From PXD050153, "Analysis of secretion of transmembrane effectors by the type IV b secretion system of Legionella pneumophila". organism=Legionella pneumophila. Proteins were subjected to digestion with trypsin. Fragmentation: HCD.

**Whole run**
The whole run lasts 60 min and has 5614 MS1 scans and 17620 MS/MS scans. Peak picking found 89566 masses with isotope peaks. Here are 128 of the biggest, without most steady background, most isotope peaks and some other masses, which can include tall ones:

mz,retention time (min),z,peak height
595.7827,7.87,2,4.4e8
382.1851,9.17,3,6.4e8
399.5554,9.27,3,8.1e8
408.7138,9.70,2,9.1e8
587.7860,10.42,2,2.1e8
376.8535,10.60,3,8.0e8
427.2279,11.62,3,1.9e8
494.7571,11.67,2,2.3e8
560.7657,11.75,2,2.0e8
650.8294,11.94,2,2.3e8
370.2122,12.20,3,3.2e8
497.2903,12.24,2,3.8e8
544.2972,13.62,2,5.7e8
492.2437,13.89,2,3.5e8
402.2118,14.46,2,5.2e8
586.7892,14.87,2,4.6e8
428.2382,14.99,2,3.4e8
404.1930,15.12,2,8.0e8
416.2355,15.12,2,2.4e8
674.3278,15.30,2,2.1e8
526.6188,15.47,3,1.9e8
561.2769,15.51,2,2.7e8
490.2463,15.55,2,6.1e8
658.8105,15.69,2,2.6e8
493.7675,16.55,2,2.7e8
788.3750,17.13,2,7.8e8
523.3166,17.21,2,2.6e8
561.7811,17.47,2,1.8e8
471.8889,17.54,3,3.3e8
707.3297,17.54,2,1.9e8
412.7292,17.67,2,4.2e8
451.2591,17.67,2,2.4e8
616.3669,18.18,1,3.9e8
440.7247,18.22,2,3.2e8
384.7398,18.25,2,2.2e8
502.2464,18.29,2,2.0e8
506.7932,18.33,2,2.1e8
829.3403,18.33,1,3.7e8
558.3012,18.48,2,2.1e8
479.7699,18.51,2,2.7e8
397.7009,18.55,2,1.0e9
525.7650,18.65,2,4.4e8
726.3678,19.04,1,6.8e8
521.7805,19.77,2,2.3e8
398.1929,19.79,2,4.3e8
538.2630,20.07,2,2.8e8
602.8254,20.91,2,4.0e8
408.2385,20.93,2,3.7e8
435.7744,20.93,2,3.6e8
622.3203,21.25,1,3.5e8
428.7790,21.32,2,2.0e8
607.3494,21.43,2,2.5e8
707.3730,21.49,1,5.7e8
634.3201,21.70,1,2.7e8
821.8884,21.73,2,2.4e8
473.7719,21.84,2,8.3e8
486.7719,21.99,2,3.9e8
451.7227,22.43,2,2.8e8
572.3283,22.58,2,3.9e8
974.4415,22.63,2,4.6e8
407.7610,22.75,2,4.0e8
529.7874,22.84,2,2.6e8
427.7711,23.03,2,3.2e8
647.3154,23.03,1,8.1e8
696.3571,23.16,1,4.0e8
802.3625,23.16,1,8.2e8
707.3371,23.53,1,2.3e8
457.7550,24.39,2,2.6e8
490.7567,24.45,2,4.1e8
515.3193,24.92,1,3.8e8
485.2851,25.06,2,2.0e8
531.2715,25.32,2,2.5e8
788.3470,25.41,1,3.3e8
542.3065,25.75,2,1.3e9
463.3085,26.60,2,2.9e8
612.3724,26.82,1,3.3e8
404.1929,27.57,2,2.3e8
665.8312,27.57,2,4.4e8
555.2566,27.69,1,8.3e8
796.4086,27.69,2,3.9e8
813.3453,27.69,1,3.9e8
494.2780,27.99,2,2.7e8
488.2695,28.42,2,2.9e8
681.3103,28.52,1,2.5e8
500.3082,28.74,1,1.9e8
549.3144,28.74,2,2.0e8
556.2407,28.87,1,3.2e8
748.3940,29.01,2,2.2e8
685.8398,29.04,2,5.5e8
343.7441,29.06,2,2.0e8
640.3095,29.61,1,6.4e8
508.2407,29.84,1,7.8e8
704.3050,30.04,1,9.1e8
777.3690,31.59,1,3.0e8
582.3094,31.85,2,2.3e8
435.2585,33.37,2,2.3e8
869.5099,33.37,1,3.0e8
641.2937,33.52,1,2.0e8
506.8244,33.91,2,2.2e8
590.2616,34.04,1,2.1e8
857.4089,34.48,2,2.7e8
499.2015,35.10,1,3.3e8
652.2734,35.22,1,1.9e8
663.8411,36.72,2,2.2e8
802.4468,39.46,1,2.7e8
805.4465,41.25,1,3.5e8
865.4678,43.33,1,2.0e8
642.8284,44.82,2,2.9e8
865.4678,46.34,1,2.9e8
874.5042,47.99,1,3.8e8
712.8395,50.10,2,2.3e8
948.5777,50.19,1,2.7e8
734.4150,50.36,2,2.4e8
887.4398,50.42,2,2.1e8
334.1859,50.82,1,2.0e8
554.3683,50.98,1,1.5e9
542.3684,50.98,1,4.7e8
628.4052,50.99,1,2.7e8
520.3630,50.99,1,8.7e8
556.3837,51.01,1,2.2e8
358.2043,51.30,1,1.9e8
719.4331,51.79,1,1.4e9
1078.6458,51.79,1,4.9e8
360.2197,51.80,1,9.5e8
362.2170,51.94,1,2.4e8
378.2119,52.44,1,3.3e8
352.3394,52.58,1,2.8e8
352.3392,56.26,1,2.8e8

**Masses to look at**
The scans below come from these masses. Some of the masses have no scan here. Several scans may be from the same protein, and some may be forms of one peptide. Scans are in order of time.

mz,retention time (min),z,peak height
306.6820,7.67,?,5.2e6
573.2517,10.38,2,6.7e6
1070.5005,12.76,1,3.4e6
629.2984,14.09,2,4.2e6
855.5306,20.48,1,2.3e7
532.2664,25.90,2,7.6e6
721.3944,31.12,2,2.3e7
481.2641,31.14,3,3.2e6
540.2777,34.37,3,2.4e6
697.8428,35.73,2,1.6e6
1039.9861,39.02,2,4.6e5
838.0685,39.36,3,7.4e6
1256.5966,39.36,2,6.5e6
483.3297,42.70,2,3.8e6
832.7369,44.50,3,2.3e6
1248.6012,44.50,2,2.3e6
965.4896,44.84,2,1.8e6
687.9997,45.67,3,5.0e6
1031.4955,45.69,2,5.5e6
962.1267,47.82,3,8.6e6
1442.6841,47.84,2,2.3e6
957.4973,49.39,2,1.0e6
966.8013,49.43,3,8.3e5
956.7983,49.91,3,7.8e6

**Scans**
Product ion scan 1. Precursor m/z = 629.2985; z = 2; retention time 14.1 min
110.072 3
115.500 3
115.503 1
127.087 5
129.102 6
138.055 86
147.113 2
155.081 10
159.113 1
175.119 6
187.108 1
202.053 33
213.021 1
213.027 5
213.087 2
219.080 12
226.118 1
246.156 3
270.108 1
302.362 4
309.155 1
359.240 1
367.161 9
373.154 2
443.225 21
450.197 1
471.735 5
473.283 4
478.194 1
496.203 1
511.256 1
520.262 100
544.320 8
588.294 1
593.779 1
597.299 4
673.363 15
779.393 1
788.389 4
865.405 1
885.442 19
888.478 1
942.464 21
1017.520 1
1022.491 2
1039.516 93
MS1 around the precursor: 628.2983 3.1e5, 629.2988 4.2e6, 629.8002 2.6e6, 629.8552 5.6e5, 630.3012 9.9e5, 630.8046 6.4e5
Match: AM[Oxidation]PGPDEANIAR (99%)
From: Thiolase (lpg1597, Q5ZV43)
Annotation: {"175.119": "y1", "246.156": "y2", "359.240": "y3", "473.283": "y4", "544.320": "y5", "673.363": "y6", "788.389": "y7", "885.442": "y8", "443.225": "y8 2+", "942.464": "y9", "471.735": "y9 2+", "1039.516": "y10", "520.262": "y10 2+", "593.779": "y11 2+", "219.080": "b2", "373.154": "b4", "1022.491": "y10-NH3", "511.256": "y10-H2O 2+", "155.081": "b2-CH4SO", "309.155": "b4-CH4SO", "597.299": "parent-CH4SO 2+", "213.087": "internal-PD", "270.108": "internal-GPD", "367.161": "internal-PGPD", "496.203": "internal-PGPDE"}

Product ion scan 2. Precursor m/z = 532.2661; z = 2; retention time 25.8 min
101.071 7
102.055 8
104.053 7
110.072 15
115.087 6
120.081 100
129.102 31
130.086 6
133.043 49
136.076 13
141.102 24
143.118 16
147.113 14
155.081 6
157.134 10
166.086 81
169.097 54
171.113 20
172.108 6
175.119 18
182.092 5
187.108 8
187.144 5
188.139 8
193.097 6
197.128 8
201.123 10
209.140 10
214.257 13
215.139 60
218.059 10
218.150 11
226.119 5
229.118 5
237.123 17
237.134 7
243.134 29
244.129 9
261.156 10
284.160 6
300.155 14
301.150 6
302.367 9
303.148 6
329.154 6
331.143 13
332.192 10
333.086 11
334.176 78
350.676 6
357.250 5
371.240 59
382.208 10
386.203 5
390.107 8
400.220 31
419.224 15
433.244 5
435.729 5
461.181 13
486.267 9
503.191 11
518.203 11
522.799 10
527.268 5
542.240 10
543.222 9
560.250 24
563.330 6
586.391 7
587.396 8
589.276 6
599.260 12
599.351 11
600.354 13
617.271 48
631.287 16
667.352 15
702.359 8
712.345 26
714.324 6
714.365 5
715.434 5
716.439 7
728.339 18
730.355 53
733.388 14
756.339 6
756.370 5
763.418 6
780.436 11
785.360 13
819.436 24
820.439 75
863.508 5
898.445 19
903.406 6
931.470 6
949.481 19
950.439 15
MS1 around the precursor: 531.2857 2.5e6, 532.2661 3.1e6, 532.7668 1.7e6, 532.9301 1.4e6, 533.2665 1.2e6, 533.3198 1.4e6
Match: LGC[Carbamidomethyl]GDKVPAF (99%)
From: Thiolase (lpg1597, Q5ZV43)
Annotation: {"166.086": "y1", "237.123": "y2", "334.176": "y3", "433.244": "y4", "733.388": "y7", "950.439": "y9", "171.113": "b2", "331.143": "b3", "503.191": "b5", "631.287": "b6", "730.355": "b7", "898.445": "b9", "712.345": "b7-H2O", "143.118": "a2", "303.148": "a3", "702.359": "a7", "301.150": "internal-GDK", "333.086": "internal-C[Carbamidomethyl]GD", "390.107": "internal-GC[Carbamidomethyl]GD", "400.220": "internal-GDKV", "461.181": "internal-C[Carbamidomethyl]GDK", "120.081": "immonium F", "133.043": "immonium C(cam)"}

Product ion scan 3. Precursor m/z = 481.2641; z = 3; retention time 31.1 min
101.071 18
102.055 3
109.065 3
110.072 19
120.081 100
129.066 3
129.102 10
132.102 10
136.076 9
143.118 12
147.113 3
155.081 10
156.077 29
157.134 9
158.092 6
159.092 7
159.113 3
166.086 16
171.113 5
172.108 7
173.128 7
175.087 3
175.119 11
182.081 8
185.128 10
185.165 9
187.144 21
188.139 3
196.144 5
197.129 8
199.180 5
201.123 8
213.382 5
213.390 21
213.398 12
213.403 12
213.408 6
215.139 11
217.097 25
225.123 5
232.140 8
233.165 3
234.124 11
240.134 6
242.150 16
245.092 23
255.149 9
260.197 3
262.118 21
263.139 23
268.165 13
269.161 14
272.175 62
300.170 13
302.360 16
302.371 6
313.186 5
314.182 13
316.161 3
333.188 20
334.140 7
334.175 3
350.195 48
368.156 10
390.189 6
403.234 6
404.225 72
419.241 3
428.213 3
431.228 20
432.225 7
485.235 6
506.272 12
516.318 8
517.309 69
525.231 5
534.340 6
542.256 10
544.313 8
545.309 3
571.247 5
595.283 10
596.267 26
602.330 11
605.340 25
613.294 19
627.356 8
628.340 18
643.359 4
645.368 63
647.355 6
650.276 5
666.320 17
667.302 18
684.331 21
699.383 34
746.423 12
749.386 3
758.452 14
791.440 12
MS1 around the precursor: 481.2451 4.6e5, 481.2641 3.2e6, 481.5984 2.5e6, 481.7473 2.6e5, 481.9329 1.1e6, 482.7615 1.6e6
Match: QALDNAAIQIATGR (95%)
From: Thiolase (lpg1597, Q5ZV43)
Annotation: {"175.119": "y1", "232.140": "y2", "333.188": "y3", "404.225": "y4", "517.309": "y5", "645.368": "y6", "758.452": "y7", "313.186": "b3", "428.213": "b4", "542.256": "b5", "613.294": "b6", "684.331": "b7", "158.092": "y1-NH3", "316.161": "y3-NH3", "627.356": "y6-H2O", "628.340": "y6-NH3", "314.182": "y6-H2O 2+", "525.231": "b5-NH3", "595.283": "b6-H2O", "596.267": "b6-NH3", "666.320": "b7-H2O", "667.302": "b7-NH3", "101.071": "a1", "172.108": "a2"}

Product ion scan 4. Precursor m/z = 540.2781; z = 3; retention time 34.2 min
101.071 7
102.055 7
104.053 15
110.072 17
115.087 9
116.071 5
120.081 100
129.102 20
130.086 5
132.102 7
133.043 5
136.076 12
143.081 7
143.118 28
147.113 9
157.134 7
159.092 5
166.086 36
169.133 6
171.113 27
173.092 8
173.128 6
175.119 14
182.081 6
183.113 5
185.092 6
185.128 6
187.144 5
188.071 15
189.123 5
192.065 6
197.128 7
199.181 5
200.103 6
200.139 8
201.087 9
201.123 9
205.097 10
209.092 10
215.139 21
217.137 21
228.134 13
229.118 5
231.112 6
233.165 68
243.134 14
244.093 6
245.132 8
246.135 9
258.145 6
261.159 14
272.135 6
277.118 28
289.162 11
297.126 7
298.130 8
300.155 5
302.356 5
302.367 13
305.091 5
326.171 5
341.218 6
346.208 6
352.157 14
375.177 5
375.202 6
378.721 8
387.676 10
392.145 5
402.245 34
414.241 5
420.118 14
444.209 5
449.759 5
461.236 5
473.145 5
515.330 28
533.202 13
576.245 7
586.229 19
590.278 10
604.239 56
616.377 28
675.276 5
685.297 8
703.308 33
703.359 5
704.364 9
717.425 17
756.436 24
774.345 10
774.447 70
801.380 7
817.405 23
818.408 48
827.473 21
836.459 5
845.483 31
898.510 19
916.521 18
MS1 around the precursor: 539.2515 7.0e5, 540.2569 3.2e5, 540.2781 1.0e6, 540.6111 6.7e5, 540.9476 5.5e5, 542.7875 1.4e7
Match: C[Carbamidomethyl]GSDLAVAAGTTLLNR (99%)
From: Thiolase (lpg1597, Q5ZV43)
Annotation: {"175.119": "y1", "289.162": "y2", "402.245": "y3", "515.330": "y4", "616.377": "y5", "717.425": "y6", "774.447": "y7", "845.483": "y8", "916.521": "y9", "305.091": "b3", "420.118": "b4", "533.202": "b5", "604.239": "b6", "703.308": "b7", "774.345": "b8", "272.135": "y2-NH3", "756.436": "y7-H2O", "378.721": "y7-H2O 2+", "827.473": "y8-H2O", "414.241": "y8-H2O 2+", "898.510": "y9-H2O", "449.759": "y9-H2O 2+", "586.229": "b6-H2O", "685.297": "b7-H2O", "133.043": "a1", "576.245": "a6", "200.103": "internal-AAG", "300.155": "internal-DLA", "341.218": "internal-LLN"}

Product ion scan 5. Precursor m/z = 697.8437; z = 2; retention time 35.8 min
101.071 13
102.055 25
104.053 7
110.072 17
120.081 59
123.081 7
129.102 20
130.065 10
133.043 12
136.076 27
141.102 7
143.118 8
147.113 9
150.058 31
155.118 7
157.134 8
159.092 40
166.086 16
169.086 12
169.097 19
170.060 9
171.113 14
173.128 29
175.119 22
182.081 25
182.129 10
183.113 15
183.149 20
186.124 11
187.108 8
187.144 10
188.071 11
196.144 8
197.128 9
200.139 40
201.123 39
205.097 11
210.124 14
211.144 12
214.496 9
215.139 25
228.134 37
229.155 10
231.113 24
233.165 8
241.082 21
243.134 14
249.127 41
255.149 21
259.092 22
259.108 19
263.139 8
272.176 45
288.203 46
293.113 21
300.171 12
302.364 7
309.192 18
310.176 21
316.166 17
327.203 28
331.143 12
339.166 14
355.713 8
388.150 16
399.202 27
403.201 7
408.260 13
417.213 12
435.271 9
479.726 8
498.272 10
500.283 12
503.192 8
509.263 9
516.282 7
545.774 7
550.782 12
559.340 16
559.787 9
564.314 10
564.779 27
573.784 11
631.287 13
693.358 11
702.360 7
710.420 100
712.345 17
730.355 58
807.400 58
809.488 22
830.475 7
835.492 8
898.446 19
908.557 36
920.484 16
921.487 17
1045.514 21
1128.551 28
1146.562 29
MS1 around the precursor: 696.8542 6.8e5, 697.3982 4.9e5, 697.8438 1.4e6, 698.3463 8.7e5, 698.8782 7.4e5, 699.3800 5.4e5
Against scan 2, this peptide measures about 331.16 Da heavier. The peaks in common include that scan's b2, b3, b5, b6, b7 and b9.
Match: LGC[Carbamidomethyl]GDKVPAFTVM (99%)
From: Thiolase (lpg1597, Q5ZV43)
Annotation: {"150.058": "y1", "249.127": "y2", "171.113": "b2", "331.143": "b3", "503.192": "b5", "631.287": "b6", "730.355": "b7", "898.446": "b9", "1045.514": "b10", "1146.562": "b11", "573.784": "b11 2+", "712.345": "b7-H2O", "1128.551": "b11-H2O", "564.779": "b11-H2O 2+", "143.118": "a2", "702.360": "a7", "316.166": "internal-PAF", "417.213": "internal-PAFT", "516.282": "internal-PAFTV", "104.053": "immonium M", "120.081": "immonium F", "133.043": "immonium C(cam)"}

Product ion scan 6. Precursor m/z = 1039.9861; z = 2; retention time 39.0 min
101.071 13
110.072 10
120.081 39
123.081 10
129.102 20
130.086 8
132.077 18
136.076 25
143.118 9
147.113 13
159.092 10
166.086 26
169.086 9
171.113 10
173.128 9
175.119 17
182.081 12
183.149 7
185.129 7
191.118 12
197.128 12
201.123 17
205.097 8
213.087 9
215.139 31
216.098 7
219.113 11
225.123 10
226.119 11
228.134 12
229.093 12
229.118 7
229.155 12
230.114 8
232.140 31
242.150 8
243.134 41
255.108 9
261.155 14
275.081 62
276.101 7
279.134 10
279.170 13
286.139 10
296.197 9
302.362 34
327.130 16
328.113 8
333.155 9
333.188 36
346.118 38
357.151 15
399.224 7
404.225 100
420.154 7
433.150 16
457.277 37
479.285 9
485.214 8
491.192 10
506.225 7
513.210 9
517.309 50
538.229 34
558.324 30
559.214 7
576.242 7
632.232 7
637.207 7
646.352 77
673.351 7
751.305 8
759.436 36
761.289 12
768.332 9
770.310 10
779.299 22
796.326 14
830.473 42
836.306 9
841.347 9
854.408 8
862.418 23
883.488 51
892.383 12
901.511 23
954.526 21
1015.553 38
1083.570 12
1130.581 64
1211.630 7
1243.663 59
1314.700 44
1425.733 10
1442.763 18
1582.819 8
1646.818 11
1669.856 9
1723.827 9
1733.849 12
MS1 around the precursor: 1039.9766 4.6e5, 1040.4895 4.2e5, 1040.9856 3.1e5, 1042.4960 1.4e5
Compared with scan 3, this peptide measures about 637.19 Da heavier. Recurring here: that scan's y1, y2, y3, y4 and y5.
Match: NC[Carbamidomethyl]ASGM[Oxidation]QALDNAAIQ[Deamidated]IATGR (99%)
From: Thiolase (lpg1597, Q5ZV43)
Annotation: {"175.119": "y1", "232.140": "y2", "333.188": "y3", "404.225": "y4", "517.309": "y5", "646.352": "y6", "759.436": "y7", "830.473": "y8", "901.511": "y9", "1015.553": "y10", "1130.581": "y11", "1243.663": "y12", "1314.700": "y13", "1442.763": "y14", "1646.818": "y16", "1733.849": "y17", "275.081": "b2", "346.118": "b3", "433.150": "b4", "637.207": "b6", "836.306": "b8", "1425.733": "y14-NH3", "1582.819": "y16-CH4SO", "1669.856": "y17-CH4SO", "185.129": "internal-AL", "201.123": "internal-LD-CO", "215.139": "internal-IQ[Deamidated]-CO", "216.098": "internal-ASG", "229.118": "internal-LD", "230.114": "internal-ATG", "243.134": "internal-IQ[Deamidated]", "276.101": "internal-M[Oxidation]Q", "420.154": "internal-SGM[Oxidation]Q", "101.071": "immonium Q"}

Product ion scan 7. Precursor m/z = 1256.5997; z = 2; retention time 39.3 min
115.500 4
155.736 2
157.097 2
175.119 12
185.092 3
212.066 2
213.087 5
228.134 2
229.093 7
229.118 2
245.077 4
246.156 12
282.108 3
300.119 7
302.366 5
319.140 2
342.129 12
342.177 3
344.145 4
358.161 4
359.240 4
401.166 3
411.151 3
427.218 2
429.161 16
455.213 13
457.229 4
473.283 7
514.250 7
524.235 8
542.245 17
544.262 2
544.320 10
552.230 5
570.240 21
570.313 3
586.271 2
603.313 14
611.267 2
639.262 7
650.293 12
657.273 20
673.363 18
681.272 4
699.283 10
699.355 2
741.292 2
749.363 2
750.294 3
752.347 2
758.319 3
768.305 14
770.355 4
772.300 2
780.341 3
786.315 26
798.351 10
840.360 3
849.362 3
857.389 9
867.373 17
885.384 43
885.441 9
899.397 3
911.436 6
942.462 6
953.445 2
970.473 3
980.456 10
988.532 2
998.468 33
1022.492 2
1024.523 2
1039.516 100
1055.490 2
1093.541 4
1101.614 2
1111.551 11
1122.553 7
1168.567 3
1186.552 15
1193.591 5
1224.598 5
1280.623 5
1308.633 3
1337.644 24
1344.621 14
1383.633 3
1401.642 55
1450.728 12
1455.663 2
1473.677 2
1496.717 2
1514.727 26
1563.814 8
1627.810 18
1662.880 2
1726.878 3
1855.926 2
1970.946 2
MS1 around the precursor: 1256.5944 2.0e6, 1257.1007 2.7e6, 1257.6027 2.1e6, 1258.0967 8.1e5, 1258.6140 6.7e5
Compared with scan 1, this peptide measures about 1254.60 Da heavier. Recurring here: scan 1's y2, y3, y4, y5, y6, y8, y9 and y10. Moved by the same mass: scan 1's b2 to 1473.677 (b14 here).
Match: SPDELDEVIIGSAM[Oxidation]PGPDEANIAR (99%)
From: Thiolase (lpg1597, Q5ZV43)
Annotation: {"175.119": "y1", "246.156": "y2", "359.240": "y3", "473.283": "y4", "544.320": "y5", "673.363": "y6", "885.441": "y8", "942.462": "y9", "1039.516": "y10", "1186.552": "y11", "1344.621": "y13", "1401.642": "y14", "1514.727": "y15", "1627.810": "y16", "1726.878": "y17", "1855.926": "y18", "1970.946": "y19", "185.092": "b2", "300.119": "b3", "429.161": "b4", "542.245": "b5", "657.273": "b6", "786.315": "b7", "885.384": "b8", "998.468": "b9", "1111.551": "b10", "1168.567": "b11", "1473.677": "b14", "1022.492": "y10-NH3", "1122.553": "y11-CH4SO", "1193.591": "y12-CH4SO", "1280.623": "y13-CH4SO", "1337.644": "y14-CH4SO", "1383.633": "y14-H2O", "1450.728": "y15-CH4SO", "1496.717": "y15-H2O", "1563.814": "y16-CH4SO", "1662.880": "y17-CH4SO", "282.108": "b3-H2O", "411.151": "b4-H2O", "524.235": "b5-H2O", "639.262": "b6-H2O", "768.305": "b7-H2O", "867.373": "b8-H2O", "980.456": "b9-H2O", "1093.541": "b10-H2O", "1308.633": "b13-H2O", "1455.663": "b14-H2O", "157.097": "a2", "401.166": "a4", "514.250": "a5", "758.319": "a7", "857.389": "a8", "970.473": "a9", "1224.598": "parent-CH4SO 2+", "213.087": "internal-PD", "228.134": "internal-NI", "229.118": "internal-LD", "245.077": "internal-DE", "342.129": "internal-PDE", "344.145": "internal-DEV", "358.161": "internal-DEL", "455.213": "internal-PDEL", "457.229": "internal-LDEV", "570.240": "internal-PDELD", "699.283": "internal-PDELDE"}

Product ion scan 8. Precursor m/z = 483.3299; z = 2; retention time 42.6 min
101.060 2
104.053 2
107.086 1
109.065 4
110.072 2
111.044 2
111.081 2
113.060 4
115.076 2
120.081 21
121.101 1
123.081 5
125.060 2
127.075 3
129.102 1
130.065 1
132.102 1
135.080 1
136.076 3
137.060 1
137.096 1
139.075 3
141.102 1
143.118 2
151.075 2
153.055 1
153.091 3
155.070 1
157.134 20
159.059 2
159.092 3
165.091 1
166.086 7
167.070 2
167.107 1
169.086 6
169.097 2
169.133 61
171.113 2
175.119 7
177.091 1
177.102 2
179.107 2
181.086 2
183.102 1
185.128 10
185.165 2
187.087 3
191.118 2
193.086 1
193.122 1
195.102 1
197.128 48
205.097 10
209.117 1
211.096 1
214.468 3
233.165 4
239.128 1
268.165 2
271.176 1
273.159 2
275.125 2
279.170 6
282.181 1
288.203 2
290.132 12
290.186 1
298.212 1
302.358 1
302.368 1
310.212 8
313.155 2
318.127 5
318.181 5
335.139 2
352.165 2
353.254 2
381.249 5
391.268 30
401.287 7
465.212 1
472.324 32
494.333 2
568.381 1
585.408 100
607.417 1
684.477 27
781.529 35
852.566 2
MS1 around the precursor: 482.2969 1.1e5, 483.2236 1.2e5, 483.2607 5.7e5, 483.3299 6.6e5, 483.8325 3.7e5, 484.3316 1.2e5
Match: LAPVIALLR (99%)
From: Thiolase (lpg1597, Q5ZV43)
Annotation: {"175.119": "y1", "288.203": "y2", "401.287": "y3", "472.324": "y4", "585.408": "y5", "684.477": "y6", "781.529": "y7", "391.268": "y7 2+", "852.566": "y8", "185.128": "b2", "282.181": "b3", "381.249": "b4", "494.333": "b5", "271.176": "y2-NH3", "568.381": "y5-NH3", "157.134": "a2", "353.254": "a4", "141.102": "internal-AP-CO", "169.097": "internal-AP", "169.133": "internal-PV-CO", "197.128": "internal-PV", "268.165": "internal-APV", "298.212": "internal-IAL", "310.212": "internal-PVI", "607.417": "internal-PVIALL"}

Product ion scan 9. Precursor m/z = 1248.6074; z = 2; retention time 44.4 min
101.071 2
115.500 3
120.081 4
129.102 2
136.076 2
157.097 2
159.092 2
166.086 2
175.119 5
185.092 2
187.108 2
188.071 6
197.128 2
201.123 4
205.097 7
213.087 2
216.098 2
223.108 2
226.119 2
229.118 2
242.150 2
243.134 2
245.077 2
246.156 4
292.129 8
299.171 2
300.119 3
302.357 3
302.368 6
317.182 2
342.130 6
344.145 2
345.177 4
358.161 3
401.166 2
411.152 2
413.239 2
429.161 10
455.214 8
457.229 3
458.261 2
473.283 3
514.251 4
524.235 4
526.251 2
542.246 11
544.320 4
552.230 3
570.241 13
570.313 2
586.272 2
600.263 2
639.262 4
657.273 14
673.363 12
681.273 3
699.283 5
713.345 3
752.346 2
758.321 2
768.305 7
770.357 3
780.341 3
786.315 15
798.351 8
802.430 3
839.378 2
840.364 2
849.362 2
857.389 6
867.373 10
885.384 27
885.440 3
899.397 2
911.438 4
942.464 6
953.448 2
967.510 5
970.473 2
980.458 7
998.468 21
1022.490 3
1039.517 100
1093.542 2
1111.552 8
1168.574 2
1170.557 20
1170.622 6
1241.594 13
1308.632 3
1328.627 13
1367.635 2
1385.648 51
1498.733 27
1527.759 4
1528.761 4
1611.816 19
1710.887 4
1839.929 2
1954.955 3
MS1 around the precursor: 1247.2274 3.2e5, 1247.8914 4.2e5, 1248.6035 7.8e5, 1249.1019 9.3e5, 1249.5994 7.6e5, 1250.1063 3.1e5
Compared with scan 7, the neutral mass is about 15.98 Da lighter. Recurring here: that scan's y1, y2, y4, y5, y6, y8, y9 and y10. Shifted by that mass: that scan's y11 to 1170.557, y13 to 1328.627, y14 to 1385.648, y15 to 1498.733, y16 to 1611.816.
Match: SPDELDEVIIGSAMPGPDEANIAR (90%)
From: Thiolase (lpg1597, Q5ZV43)
Annotation: {"175.119": "y1", "246.156": "y2", "473.283": "y4", "544.320": "y5", "673.363": "y6", "885.440": "y8", "942.464": "y9", "1039.517": "y10", "1170.557": "y11", "1241.594": "y12", "1328.627": "y13", "1385.648": "y14", "1498.733": "y15", "1611.816": "y16", "1710.887": "y17", "1839.929": "y18", "1954.955": "y19", "185.092": "b2", "300.119": "b3", "429.161": "b4", "542.246": "b5", "657.273": "b6", "786.315": "b7", "885.384": "b8", "998.468": "b9", "1111.552": "b10", "1168.574": "b11", "1022.490": "y10-NH3", "1367.635": "y14-H2O", "411.152": "b4-H2O", "524.235": "b5-H2O", "639.262": "b6-H2O", "768.305": "b7-H2O", "867.373": "b8-H2O", "980.458": "b9-H2O", "1093.542": "b10-H2O", "1308.632": "b13-H2O", "157.097": "a2", "401.166": "a4", "514.251": "a5", "758.321": "a7", "857.389": "a8", "970.473": "a9", "201.123": "internal-LD-CO", "213.087": "internal-PD", "216.098": "internal-GSA", "229.118": "internal-LD", "243.134": "internal-EL", "245.077": "internal-DE", "299.171": "internal-ANI", "342.130": "internal-PDE", "344.145": "internal-DEV", "358.161": "internal-DEL", "455.214": "internal-PDEL", "457.229": "internal-LDEV", "570.241": "internal-PDELD", "699.283": "internal-PDELDE"}

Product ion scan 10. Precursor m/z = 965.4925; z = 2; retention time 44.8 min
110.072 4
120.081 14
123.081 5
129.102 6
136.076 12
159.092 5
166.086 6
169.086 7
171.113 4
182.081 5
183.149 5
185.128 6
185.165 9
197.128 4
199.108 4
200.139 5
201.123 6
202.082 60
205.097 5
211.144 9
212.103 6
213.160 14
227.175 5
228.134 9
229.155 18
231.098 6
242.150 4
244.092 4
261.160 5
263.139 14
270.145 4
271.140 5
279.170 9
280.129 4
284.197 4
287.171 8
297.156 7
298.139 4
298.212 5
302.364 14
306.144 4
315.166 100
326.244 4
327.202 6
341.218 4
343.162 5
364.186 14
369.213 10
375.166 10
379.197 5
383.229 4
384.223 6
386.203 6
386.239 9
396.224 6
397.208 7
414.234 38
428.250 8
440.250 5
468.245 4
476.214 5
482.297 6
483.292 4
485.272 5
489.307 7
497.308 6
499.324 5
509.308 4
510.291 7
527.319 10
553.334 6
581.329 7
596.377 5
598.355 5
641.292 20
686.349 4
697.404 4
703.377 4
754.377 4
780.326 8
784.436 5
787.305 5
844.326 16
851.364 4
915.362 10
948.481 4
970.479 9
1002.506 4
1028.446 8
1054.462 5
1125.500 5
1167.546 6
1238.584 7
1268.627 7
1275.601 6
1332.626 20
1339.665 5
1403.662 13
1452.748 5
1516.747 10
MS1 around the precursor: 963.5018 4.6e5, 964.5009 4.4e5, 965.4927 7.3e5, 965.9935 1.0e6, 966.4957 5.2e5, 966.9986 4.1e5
Match: SNLVLAGGTDAM[Oxidation]SHAPLLF (99%)
From: Thiolase (lpg1597, Q5ZV43)
Annotation: {"166.086": "y1", "279.170": "y2", "489.307": "y4", "697.404": "y6", "784.436": "y7", "1002.506": "y9", "1275.601": "y12", "1332.626": "y13", "1403.662": "y14", "1516.747": "y15", "202.082": "b2", "315.166": "b3", "414.234": "b4", "527.319": "b5", "598.355": "b6", "261.160": "y2-H2O", "1268.627": "y13-CH4SO", "1339.665": "y14-CH4SO", "1452.748": "y15-CH4SO", "297.156": "b3-H2O", "298.139": "b3-NH3", "396.224": "b4-H2O", "397.208": "b4-NH3", "509.308": "b5-H2O", "510.291": "b5-NH3", "581.329": "b6-NH3", "287.171": "a3", "386.239": "a4", "499.324": "a5", "183.149": "internal-PL-CO", "185.128": "internal-LA", "185.165": "internal-LV-CO", "200.139": "internal-NL-CO", "211.144": "internal-PL", "213.160": "internal-LV", "227.175": "internal-LL", "228.134": "internal-NL", "242.150": "internal-LAG", "284.197": "internal-VLA", "326.244": "internal-LVL", "327.202": "internal-NLV", "341.218": "internal-VLAG", "110.072": "immonium H", "120.081": "immonium F"}

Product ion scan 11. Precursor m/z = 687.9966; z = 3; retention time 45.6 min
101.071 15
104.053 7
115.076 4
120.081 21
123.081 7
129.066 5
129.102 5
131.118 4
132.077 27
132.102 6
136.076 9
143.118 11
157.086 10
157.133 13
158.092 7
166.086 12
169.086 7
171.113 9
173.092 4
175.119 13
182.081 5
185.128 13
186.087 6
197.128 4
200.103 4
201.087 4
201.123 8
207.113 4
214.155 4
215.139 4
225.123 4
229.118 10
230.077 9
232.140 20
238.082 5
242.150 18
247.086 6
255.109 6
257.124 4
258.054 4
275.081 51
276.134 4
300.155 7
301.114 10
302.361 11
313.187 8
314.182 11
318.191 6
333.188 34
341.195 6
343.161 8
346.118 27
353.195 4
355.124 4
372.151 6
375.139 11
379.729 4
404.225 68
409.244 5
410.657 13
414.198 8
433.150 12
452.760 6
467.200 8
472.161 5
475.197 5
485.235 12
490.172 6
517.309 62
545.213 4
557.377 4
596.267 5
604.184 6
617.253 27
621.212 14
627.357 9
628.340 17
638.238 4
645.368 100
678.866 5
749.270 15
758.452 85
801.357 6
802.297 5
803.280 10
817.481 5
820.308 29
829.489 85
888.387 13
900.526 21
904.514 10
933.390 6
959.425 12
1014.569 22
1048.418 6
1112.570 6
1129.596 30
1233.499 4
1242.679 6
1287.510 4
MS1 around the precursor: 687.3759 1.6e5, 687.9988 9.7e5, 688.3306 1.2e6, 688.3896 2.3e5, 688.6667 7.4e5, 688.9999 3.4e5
Compared with scan 3, the neutral mass is about 620.20 Da heavier. Shared peaks include that scan's y1, y2, y3, y4, y5, y6 and y7. Moved by the same mass: scan 3's b3 to 933.390 (b9 here), b4 to 1048.418 (b10 here), b6 to 1233.499 (b12 here).
Match: NC[Carbamidomethyl]ASGMQALDNAAIQIATGR (99%)
From: Thiolase (lpg1597, Q5ZV43)
Annotation: {"175.119": "y1", "232.140": "y2", "333.188": "y3", "404.225": "y4", "517.309": "y5", "645.368": "y6", "758.452": "y7", "379.729": "y7 2+", "829.489": "y8", "900.526": "y9", "1014.569": "y10", "1129.596": "y11", "1242.679": "y12", "275.081": "b2", "346.118": "b3", "433.150": "b4", "490.172": "b5", "621.212": "b6", "749.270": "b7", "820.308": "b8", "933.390": "b9", "1048.418": "b10", "1233.499": "b12", "158.092": "y1-NH3", "627.357": "y6-H2O", "628.340": "y6-NH3", "314.182": "y6-H2O 2+", "1112.570": "y11-NH3", "258.054": "b2-NH3", "472.161": "b5-H2O", "604.184": "b6-NH3", "802.297": "b8-H2O", "803.280": "b8-NH3", "1287.510": "b13-NH3", "247.086": "a2", "157.133": "internal-AL-CO", "173.092": "internal-AT", "185.128": "internal-AL", "186.087": "internal-NA", "200.103": "internal-QA", "201.123": "internal-LD-CO", "214.155": "internal-IQ-CO", "229.118": "internal-LD", "230.077": "internal-DN", "242.150": "internal-IQ", "257.124": "internal-NAA", "300.155": "internal-ALD", "301.114": "internal-DNA", "313.187": "internal-QAL", "343.161": "internal-LDN", "372.151": "internal-DNAA", "414.198": "internal-ALDN", "101.071": "immonium Q", "104.053": "immonium M"}

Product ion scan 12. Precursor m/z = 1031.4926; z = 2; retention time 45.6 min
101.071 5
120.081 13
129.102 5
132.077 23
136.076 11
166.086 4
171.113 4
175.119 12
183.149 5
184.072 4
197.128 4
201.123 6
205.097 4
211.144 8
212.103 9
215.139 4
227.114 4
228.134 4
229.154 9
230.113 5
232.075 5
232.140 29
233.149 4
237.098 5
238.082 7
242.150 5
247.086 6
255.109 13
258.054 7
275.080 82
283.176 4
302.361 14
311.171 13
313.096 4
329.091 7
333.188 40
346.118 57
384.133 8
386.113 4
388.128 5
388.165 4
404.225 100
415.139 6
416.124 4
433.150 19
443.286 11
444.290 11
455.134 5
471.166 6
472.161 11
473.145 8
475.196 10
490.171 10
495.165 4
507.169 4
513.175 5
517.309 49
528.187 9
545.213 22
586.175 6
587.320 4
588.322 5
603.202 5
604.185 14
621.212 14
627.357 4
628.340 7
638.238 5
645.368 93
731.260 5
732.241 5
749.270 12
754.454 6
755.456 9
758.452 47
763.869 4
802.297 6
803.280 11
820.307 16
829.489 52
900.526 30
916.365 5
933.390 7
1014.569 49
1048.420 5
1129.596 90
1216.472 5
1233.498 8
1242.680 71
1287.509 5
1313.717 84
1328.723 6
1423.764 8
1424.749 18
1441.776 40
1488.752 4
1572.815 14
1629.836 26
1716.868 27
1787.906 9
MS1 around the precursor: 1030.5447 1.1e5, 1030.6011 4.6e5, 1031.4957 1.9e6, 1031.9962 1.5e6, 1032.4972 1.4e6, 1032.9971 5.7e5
The same neutral mass as scan 11, in a different charge state and at about the same time. Recurring here: that scan's y5, y6, y7, y8, y9, y10, y11 and y12.
Match: NC[Carbamidomethyl]ASGMQALDNAAIQIATGR (99%)
From: Thiolase (lpg1597, Q5ZV43)
Annotation: {"175.119": "y1", "232.140": "y2", "333.188": "y3", "404.225": "y4", "517.309": "y5", "645.368": "y6", "758.452": "y7", "829.489": "y8", "900.526": "y9", "1014.569": "y10", "1129.596": "y11", "1242.680": "y12", "1313.717": "y13", "1441.776": "y14", "1572.815": "y15", "1629.836": "y16", "1716.868": "y17", "1787.906": "y18", "275.080": "b2", "346.118": "b3", "433.150": "b4", "490.171": "b5", "621.212": "b6", "749.270": "b7", "820.307": "b8", "933.390": "b9", "1048.420": "b10", "1233.498": "b12", "627.357": "y6-H2O", "628.340": "y6-NH3", "1423.764": "y14-H2O", "1424.749": "y14-NH3", "258.054": "b2-NH3", "329.091": "b3-NH3", "415.139": "b4-H2O", "416.124": "b4-NH3", "472.161": "b5-H2O", "473.145": "b5-NH3", "603.202": "b6-H2O", "604.185": "b6-NH3", "731.260": "b7-H2O", "732.241": "b7-NH3", "802.297": "b8-H2O", "803.280": "b8-NH3", "916.365": "b9-NH3", "1216.472": "b12-NH3", "1287.509": "b13-NH3", "247.086": "a2", "212.103": "internal-ATG-H2O", "230.113": "internal-ATG", "232.075": "internal-C[Carbamidomethyl]A", "242.150": "internal-IQ", "388.165": "internal-GMQA", "101.071": "immonium Q"}

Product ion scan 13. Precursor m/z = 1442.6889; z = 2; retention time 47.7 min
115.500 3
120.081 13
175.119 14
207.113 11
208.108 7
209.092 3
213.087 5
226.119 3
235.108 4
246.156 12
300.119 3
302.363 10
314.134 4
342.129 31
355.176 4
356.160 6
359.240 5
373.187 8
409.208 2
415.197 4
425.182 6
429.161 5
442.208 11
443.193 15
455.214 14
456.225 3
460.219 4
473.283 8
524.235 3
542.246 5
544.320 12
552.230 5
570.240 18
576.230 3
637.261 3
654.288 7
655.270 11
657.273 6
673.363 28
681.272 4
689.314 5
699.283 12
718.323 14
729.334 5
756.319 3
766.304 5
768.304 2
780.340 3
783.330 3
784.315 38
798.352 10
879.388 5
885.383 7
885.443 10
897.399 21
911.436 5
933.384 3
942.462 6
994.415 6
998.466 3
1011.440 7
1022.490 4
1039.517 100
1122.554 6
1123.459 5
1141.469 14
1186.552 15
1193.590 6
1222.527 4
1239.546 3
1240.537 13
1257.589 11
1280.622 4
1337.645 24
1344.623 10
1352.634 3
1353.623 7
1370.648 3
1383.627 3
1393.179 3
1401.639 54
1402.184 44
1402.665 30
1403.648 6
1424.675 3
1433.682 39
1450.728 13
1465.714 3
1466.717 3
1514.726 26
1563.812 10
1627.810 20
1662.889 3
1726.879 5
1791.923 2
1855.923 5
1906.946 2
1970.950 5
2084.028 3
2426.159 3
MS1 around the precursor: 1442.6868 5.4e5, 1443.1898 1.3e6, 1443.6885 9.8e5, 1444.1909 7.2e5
Relative to scan 7, this peptide measures about 372.18 Da heavier. Recurring here: that scan's y10, y11, y13, y14, y15, y17, y18 and y19. Shifted by that mass: that scan's b9 to 1370.648 (b12 here).
Match: QPFSPDELDEVIIGSAM[Oxidation]PGPDEANIAR (99%)
From: Thiolase (lpg1597, Q5ZV43)
Annotation: {"175.119": "y1", "246.156": "y2", "359.240": "y3", "473.283": "y4", "544.320": "y5", "673.363": "y6", "885.443": "y8", "942.462": "y9", "1039.517": "y10", "1186.552": "y11", "1257.589": "y12", "1344.623": "y13", "1401.639": "y14", "1514.726": "y15", "1726.879": "y17", "1855.923": "y18", "1970.950": "y19", "2084.028": "y20", "226.119": "b2", "373.187": "b3", "460.219": "b4", "1370.648": "b12", "1022.490": "y10-NH3", "1122.554": "y11-CH4SO", "1193.590": "y12-CH4SO", "1280.622": "y13-CH4SO", "1337.645": "y14-CH4SO", "1383.627": "y14-H2O", "1450.728": "y15-CH4SO", "1563.812": "y16-CH4SO", "1662.889": "y17-CH4SO", "1791.923": "y18-CH4SO", "1906.946": "y19-CH4SO", "208.108": "b2-H2O", "209.092": "b2-NH3", "355.176": "b3-H2O", "356.160": "b3-NH3", "442.208": "b4-H2O", "443.193": "b4-NH3", "654.288": "b6-H2O", "655.270": "b6-NH3", "783.330": "b7-H2O", "784.315": "b7-NH3", "897.399": "b8-NH3", "1011.440": "b9-H2O", "1141.469": "b10-NH3", "1239.546": "b11-H2O", "1240.537": "b11-NH3", "1352.634": "b12-H2O", "1353.623": "b12-NH3", "1465.714": "b13-H2O", "1466.717": "b13-NH3", "1433.682": "parent-H2O 2+", "207.113": "internal-FS-CO", "213.087": "internal-PD", "235.108": "internal-FS", "300.119": "internal-SPD", "342.129": "internal-PDE", "429.161": "internal-SPDE", "455.214": "internal-PDEL", "570.240": "internal-PDELD", "699.283": "internal-PDELDE", "120.081": "immonium F"}

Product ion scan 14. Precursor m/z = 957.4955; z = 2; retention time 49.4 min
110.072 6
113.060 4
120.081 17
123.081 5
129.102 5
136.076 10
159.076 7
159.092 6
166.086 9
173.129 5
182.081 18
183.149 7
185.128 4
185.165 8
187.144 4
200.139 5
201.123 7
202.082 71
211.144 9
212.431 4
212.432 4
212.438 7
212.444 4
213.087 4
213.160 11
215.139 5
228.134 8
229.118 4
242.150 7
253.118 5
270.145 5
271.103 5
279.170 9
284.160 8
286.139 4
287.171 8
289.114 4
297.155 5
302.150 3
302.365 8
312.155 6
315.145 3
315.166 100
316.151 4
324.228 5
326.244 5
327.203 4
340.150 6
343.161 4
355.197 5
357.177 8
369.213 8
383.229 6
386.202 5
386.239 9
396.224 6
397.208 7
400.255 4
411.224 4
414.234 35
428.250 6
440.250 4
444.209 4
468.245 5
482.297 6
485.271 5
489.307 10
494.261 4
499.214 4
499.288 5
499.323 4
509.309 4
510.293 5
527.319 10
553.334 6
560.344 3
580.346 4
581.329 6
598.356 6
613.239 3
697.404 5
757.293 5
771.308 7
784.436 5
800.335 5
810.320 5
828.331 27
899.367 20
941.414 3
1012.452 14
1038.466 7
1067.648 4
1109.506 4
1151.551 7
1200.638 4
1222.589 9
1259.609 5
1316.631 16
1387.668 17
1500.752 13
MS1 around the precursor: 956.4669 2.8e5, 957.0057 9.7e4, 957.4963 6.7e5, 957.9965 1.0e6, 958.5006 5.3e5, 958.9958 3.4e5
Compared with scan 10, the neutral mass is about 15.99 Da lighter. The peaks in common include scan 10's b4, b5, b6, y1, y2, y4, y6 and y7. Shifted by that mass: that scan's y12 to 1259.609, y13 to 1316.631, y14 to 1387.668, y15 to 1500.752.
Match: SNLVLAGGTDAMSHAPLLF (99%)
From: Thiolase (lpg1597, Q5ZV43)
Annotation: {"166.086": "y1", "279.170": "y2", "489.307": "y4", "560.344": "y5", "697.404": "y6", "784.436": "y7", "1259.609": "y12", "1316.631": "y13", "1387.668": "y14", "1500.752": "y15", "202.082": "b2", "315.166": "b3", "414.234": "b4", "527.319": "b5", "598.356": "b6", "297.155": "b3-H2O", "396.224": "b4-H2O", "397.208": "b4-NH3", "509.309": "b5-H2O", "510.293": "b5-NH3", "580.346": "b6-H2O", "581.329": "b6-NH3", "287.171": "a3", "386.239": "a4", "499.323": "a5", "159.076": "internal-GT", "183.149": "internal-PL-CO", "185.128": "internal-LA", "185.165": "internal-LV-CO", "200.139": "internal-NL-CO", "211.144": "internal-PL", "213.160": "internal-LV", "228.134": "internal-NL", "242.150": "internal-LAG", "324.228": "internal-PLL", "326.244": "internal-LVL", "327.203": "internal-NLV", "110.072": "immonium H", "120.081": "immonium F"}

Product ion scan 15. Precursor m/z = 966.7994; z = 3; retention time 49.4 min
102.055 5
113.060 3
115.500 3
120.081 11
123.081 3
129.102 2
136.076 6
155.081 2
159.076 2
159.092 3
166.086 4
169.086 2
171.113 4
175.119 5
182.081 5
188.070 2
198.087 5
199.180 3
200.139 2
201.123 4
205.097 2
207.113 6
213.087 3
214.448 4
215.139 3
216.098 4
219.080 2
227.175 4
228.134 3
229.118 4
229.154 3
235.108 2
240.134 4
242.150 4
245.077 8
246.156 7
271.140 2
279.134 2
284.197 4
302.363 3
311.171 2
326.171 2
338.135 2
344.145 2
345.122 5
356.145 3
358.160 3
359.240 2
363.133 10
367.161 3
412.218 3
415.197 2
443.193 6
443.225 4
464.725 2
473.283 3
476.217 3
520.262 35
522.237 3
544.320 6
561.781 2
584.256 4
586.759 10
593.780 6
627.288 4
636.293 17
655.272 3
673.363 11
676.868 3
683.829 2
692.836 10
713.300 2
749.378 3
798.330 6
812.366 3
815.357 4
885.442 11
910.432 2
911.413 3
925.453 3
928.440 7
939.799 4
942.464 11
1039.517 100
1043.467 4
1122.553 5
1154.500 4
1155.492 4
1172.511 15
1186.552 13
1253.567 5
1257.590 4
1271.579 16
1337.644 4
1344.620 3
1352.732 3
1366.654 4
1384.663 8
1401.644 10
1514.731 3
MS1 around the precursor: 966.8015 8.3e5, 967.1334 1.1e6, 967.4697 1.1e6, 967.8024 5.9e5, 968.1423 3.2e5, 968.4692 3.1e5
Match: unassigned

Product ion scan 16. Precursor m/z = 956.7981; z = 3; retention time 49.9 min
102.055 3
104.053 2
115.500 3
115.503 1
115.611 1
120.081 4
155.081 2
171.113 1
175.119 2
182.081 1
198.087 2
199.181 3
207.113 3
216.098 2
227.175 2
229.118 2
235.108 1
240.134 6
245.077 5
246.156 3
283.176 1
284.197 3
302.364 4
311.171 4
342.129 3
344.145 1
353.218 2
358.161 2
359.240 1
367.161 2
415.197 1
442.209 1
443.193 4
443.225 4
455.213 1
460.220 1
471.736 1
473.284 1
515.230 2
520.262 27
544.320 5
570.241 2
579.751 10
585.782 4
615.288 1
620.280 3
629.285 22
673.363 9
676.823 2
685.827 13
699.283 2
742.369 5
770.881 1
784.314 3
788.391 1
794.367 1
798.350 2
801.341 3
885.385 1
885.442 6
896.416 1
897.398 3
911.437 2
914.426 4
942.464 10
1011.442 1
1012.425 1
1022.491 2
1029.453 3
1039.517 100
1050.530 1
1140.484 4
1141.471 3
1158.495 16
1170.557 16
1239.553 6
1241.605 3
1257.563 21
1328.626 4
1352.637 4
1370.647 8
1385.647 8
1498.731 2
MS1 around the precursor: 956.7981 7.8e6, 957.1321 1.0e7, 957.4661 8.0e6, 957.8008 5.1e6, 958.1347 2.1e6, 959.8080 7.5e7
Against scan 13, this peptide measures about 15.99 Da lighter. The peaks in common include that scan's y2, y3, y4, y5, y6, y8, y9 and y10. Moved by the same mass: scan 13's y11 to 1170.557, y12 to 1241.605, y13 to 1328.626, y14 to 1385.647, y15 to 1498.731.
Match: QPFSPDELDEVIIGSAMPGPDEANIAR (99%)
From: Thiolase (lpg1597, Q5ZV43)
Annotation: {"175.119": "y1", "246.156": "y2", "359.240": "y3", "473.284": "y4", "544.320": "y5", "673.363": "y6", "788.391": "y7", "885.442": "y8", "443.225": "y8 2+", "942.464": "y9", "471.736": "y9 2+", "1039.517": "y10", "520.262": "y10 2+", "1170.557": "y11", "585.782": "y11 2+", "1241.605": "y12", "1328.626": "y13", "1385.647": "y14", "1498.731": "y15", "460.220": "b4", "801.341": "b7", "914.426": "b8", "1029.453": "b9", "1158.495": "b10", "1257.563": "b11", "1370.647": "b12", "1022.491": "y10-NH3", "442.209": "b4-H2O", "443.193": "b4-NH3", "784.314": "b7-NH3", "896.416": "b8-H2O", "897.398": "b8-NH3", "1011.442": "b9-H2O", "1012.425": "b9-NH3", "1140.484": "b10-H2O", "1141.471": "b10-NH3", "1239.553": "b11-H2O", "1352.637": "b12-H2O", "155.081": "internal-PG", "171.113": "internal-IG", "198.087": "internal-GSA-H2O", "199.181": "internal-II-CO", "207.113": "internal-FS-CO", "216.098": "internal-GSA", "227.175": "internal-II", "229.118": "internal-LD", "235.108": "internal-FS", "245.077": "internal-DE", "284.197": "internal-IIG", "342.129": "internal-PDE", "344.145": "internal-DEV", "358.161": "internal-DEL", "367.161": "internal-PGPD", "455.213": "internal-PDEL", "570.241": "internal-PDELD", "699.283": "internal-PDELDE", "102.055": "immonium E", "104.053": "immonium M", "120.081": "immonium F"}

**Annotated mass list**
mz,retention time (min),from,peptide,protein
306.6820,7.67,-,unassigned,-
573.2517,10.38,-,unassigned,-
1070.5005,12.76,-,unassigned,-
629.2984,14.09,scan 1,AM[Oxidation]PGPDEANIAR,Thiolase (Q5ZV43)
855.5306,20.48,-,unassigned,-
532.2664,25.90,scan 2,LGC[Carbamidomethyl]GDKVPAF,Thiolase (Q5ZV43)
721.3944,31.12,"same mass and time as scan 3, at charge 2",QALDNAAIQIATGR,Thiolase (Q5ZV43)
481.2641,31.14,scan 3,QALDNAAIQIATGR,Thiolase (Q5ZV43)
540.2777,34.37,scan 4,C[Carbamidomethyl]GSDLAVAAGTTLLNR,Thiolase (Q5ZV43)
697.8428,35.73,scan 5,LGC[Carbamidomethyl]GDKVPAFTVM,Thiolase (Q5ZV43)
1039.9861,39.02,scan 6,NC[Carbamidomethyl]ASGM[Oxidation]QALDNAAIQ[Deamidated]IATGR,Thiolase (Q5ZV43)
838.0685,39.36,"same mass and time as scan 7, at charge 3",SPDELDEVIIGSAM[Oxidation]PGPDEANIAR,Thiolase (Q5ZV43)
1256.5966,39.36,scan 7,SPDELDEVIIGSAM[Oxidation]PGPDEANIAR,Thiolase (Q5ZV43)
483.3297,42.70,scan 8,LAPVIALLR,Thiolase (Q5ZV43)
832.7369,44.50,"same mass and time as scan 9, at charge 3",SPDELDEVIIGSAMPGPDEANIAR,Thiolase (Q5ZV43)
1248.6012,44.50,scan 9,SPDELDEVIIGSAMPGPDEANIAR,Thiolase (Q5ZV43)
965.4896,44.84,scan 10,SNLVLAGGTDAM[Oxidation]SHAPLLF,Thiolase (Q5ZV43)
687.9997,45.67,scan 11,NC[Carbamidomethyl]ASGMQALDNAAIQIATGR,Thiolase (Q5ZV43)
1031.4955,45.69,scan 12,NC[Carbamidomethyl]ASGMQALDNAAIQIATGR,Thiolase (Q5ZV43)
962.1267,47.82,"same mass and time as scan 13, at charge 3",QPFSPDELDEVIIGSAM[Oxidation]PGPDEANIAR,Thiolase (Q5ZV43)
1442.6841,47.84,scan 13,QPFSPDELDEVIIGSAM[Oxidation]PGPDEANIAR,Thiolase (Q5ZV43)
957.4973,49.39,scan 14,SNLVLAGGTDAMSHAPLLF,Thiolase (Q5ZV43)
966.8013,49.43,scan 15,unassigned,-
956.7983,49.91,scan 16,QPFSPDELDEVIIGSAMPGPDEANIAR,Thiolase (Q5ZV43)

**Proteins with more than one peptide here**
- Scans 1, 2, 3, 4, 5, 6, 7, 8, 9, 10, 11, 12, 13, 14 and 16: 10 peptides of Thiolase (lpg1597, Q5ZV43). These scans cover residues 32-74, 80-92, 94-132 and 164-172 of its 439 residues.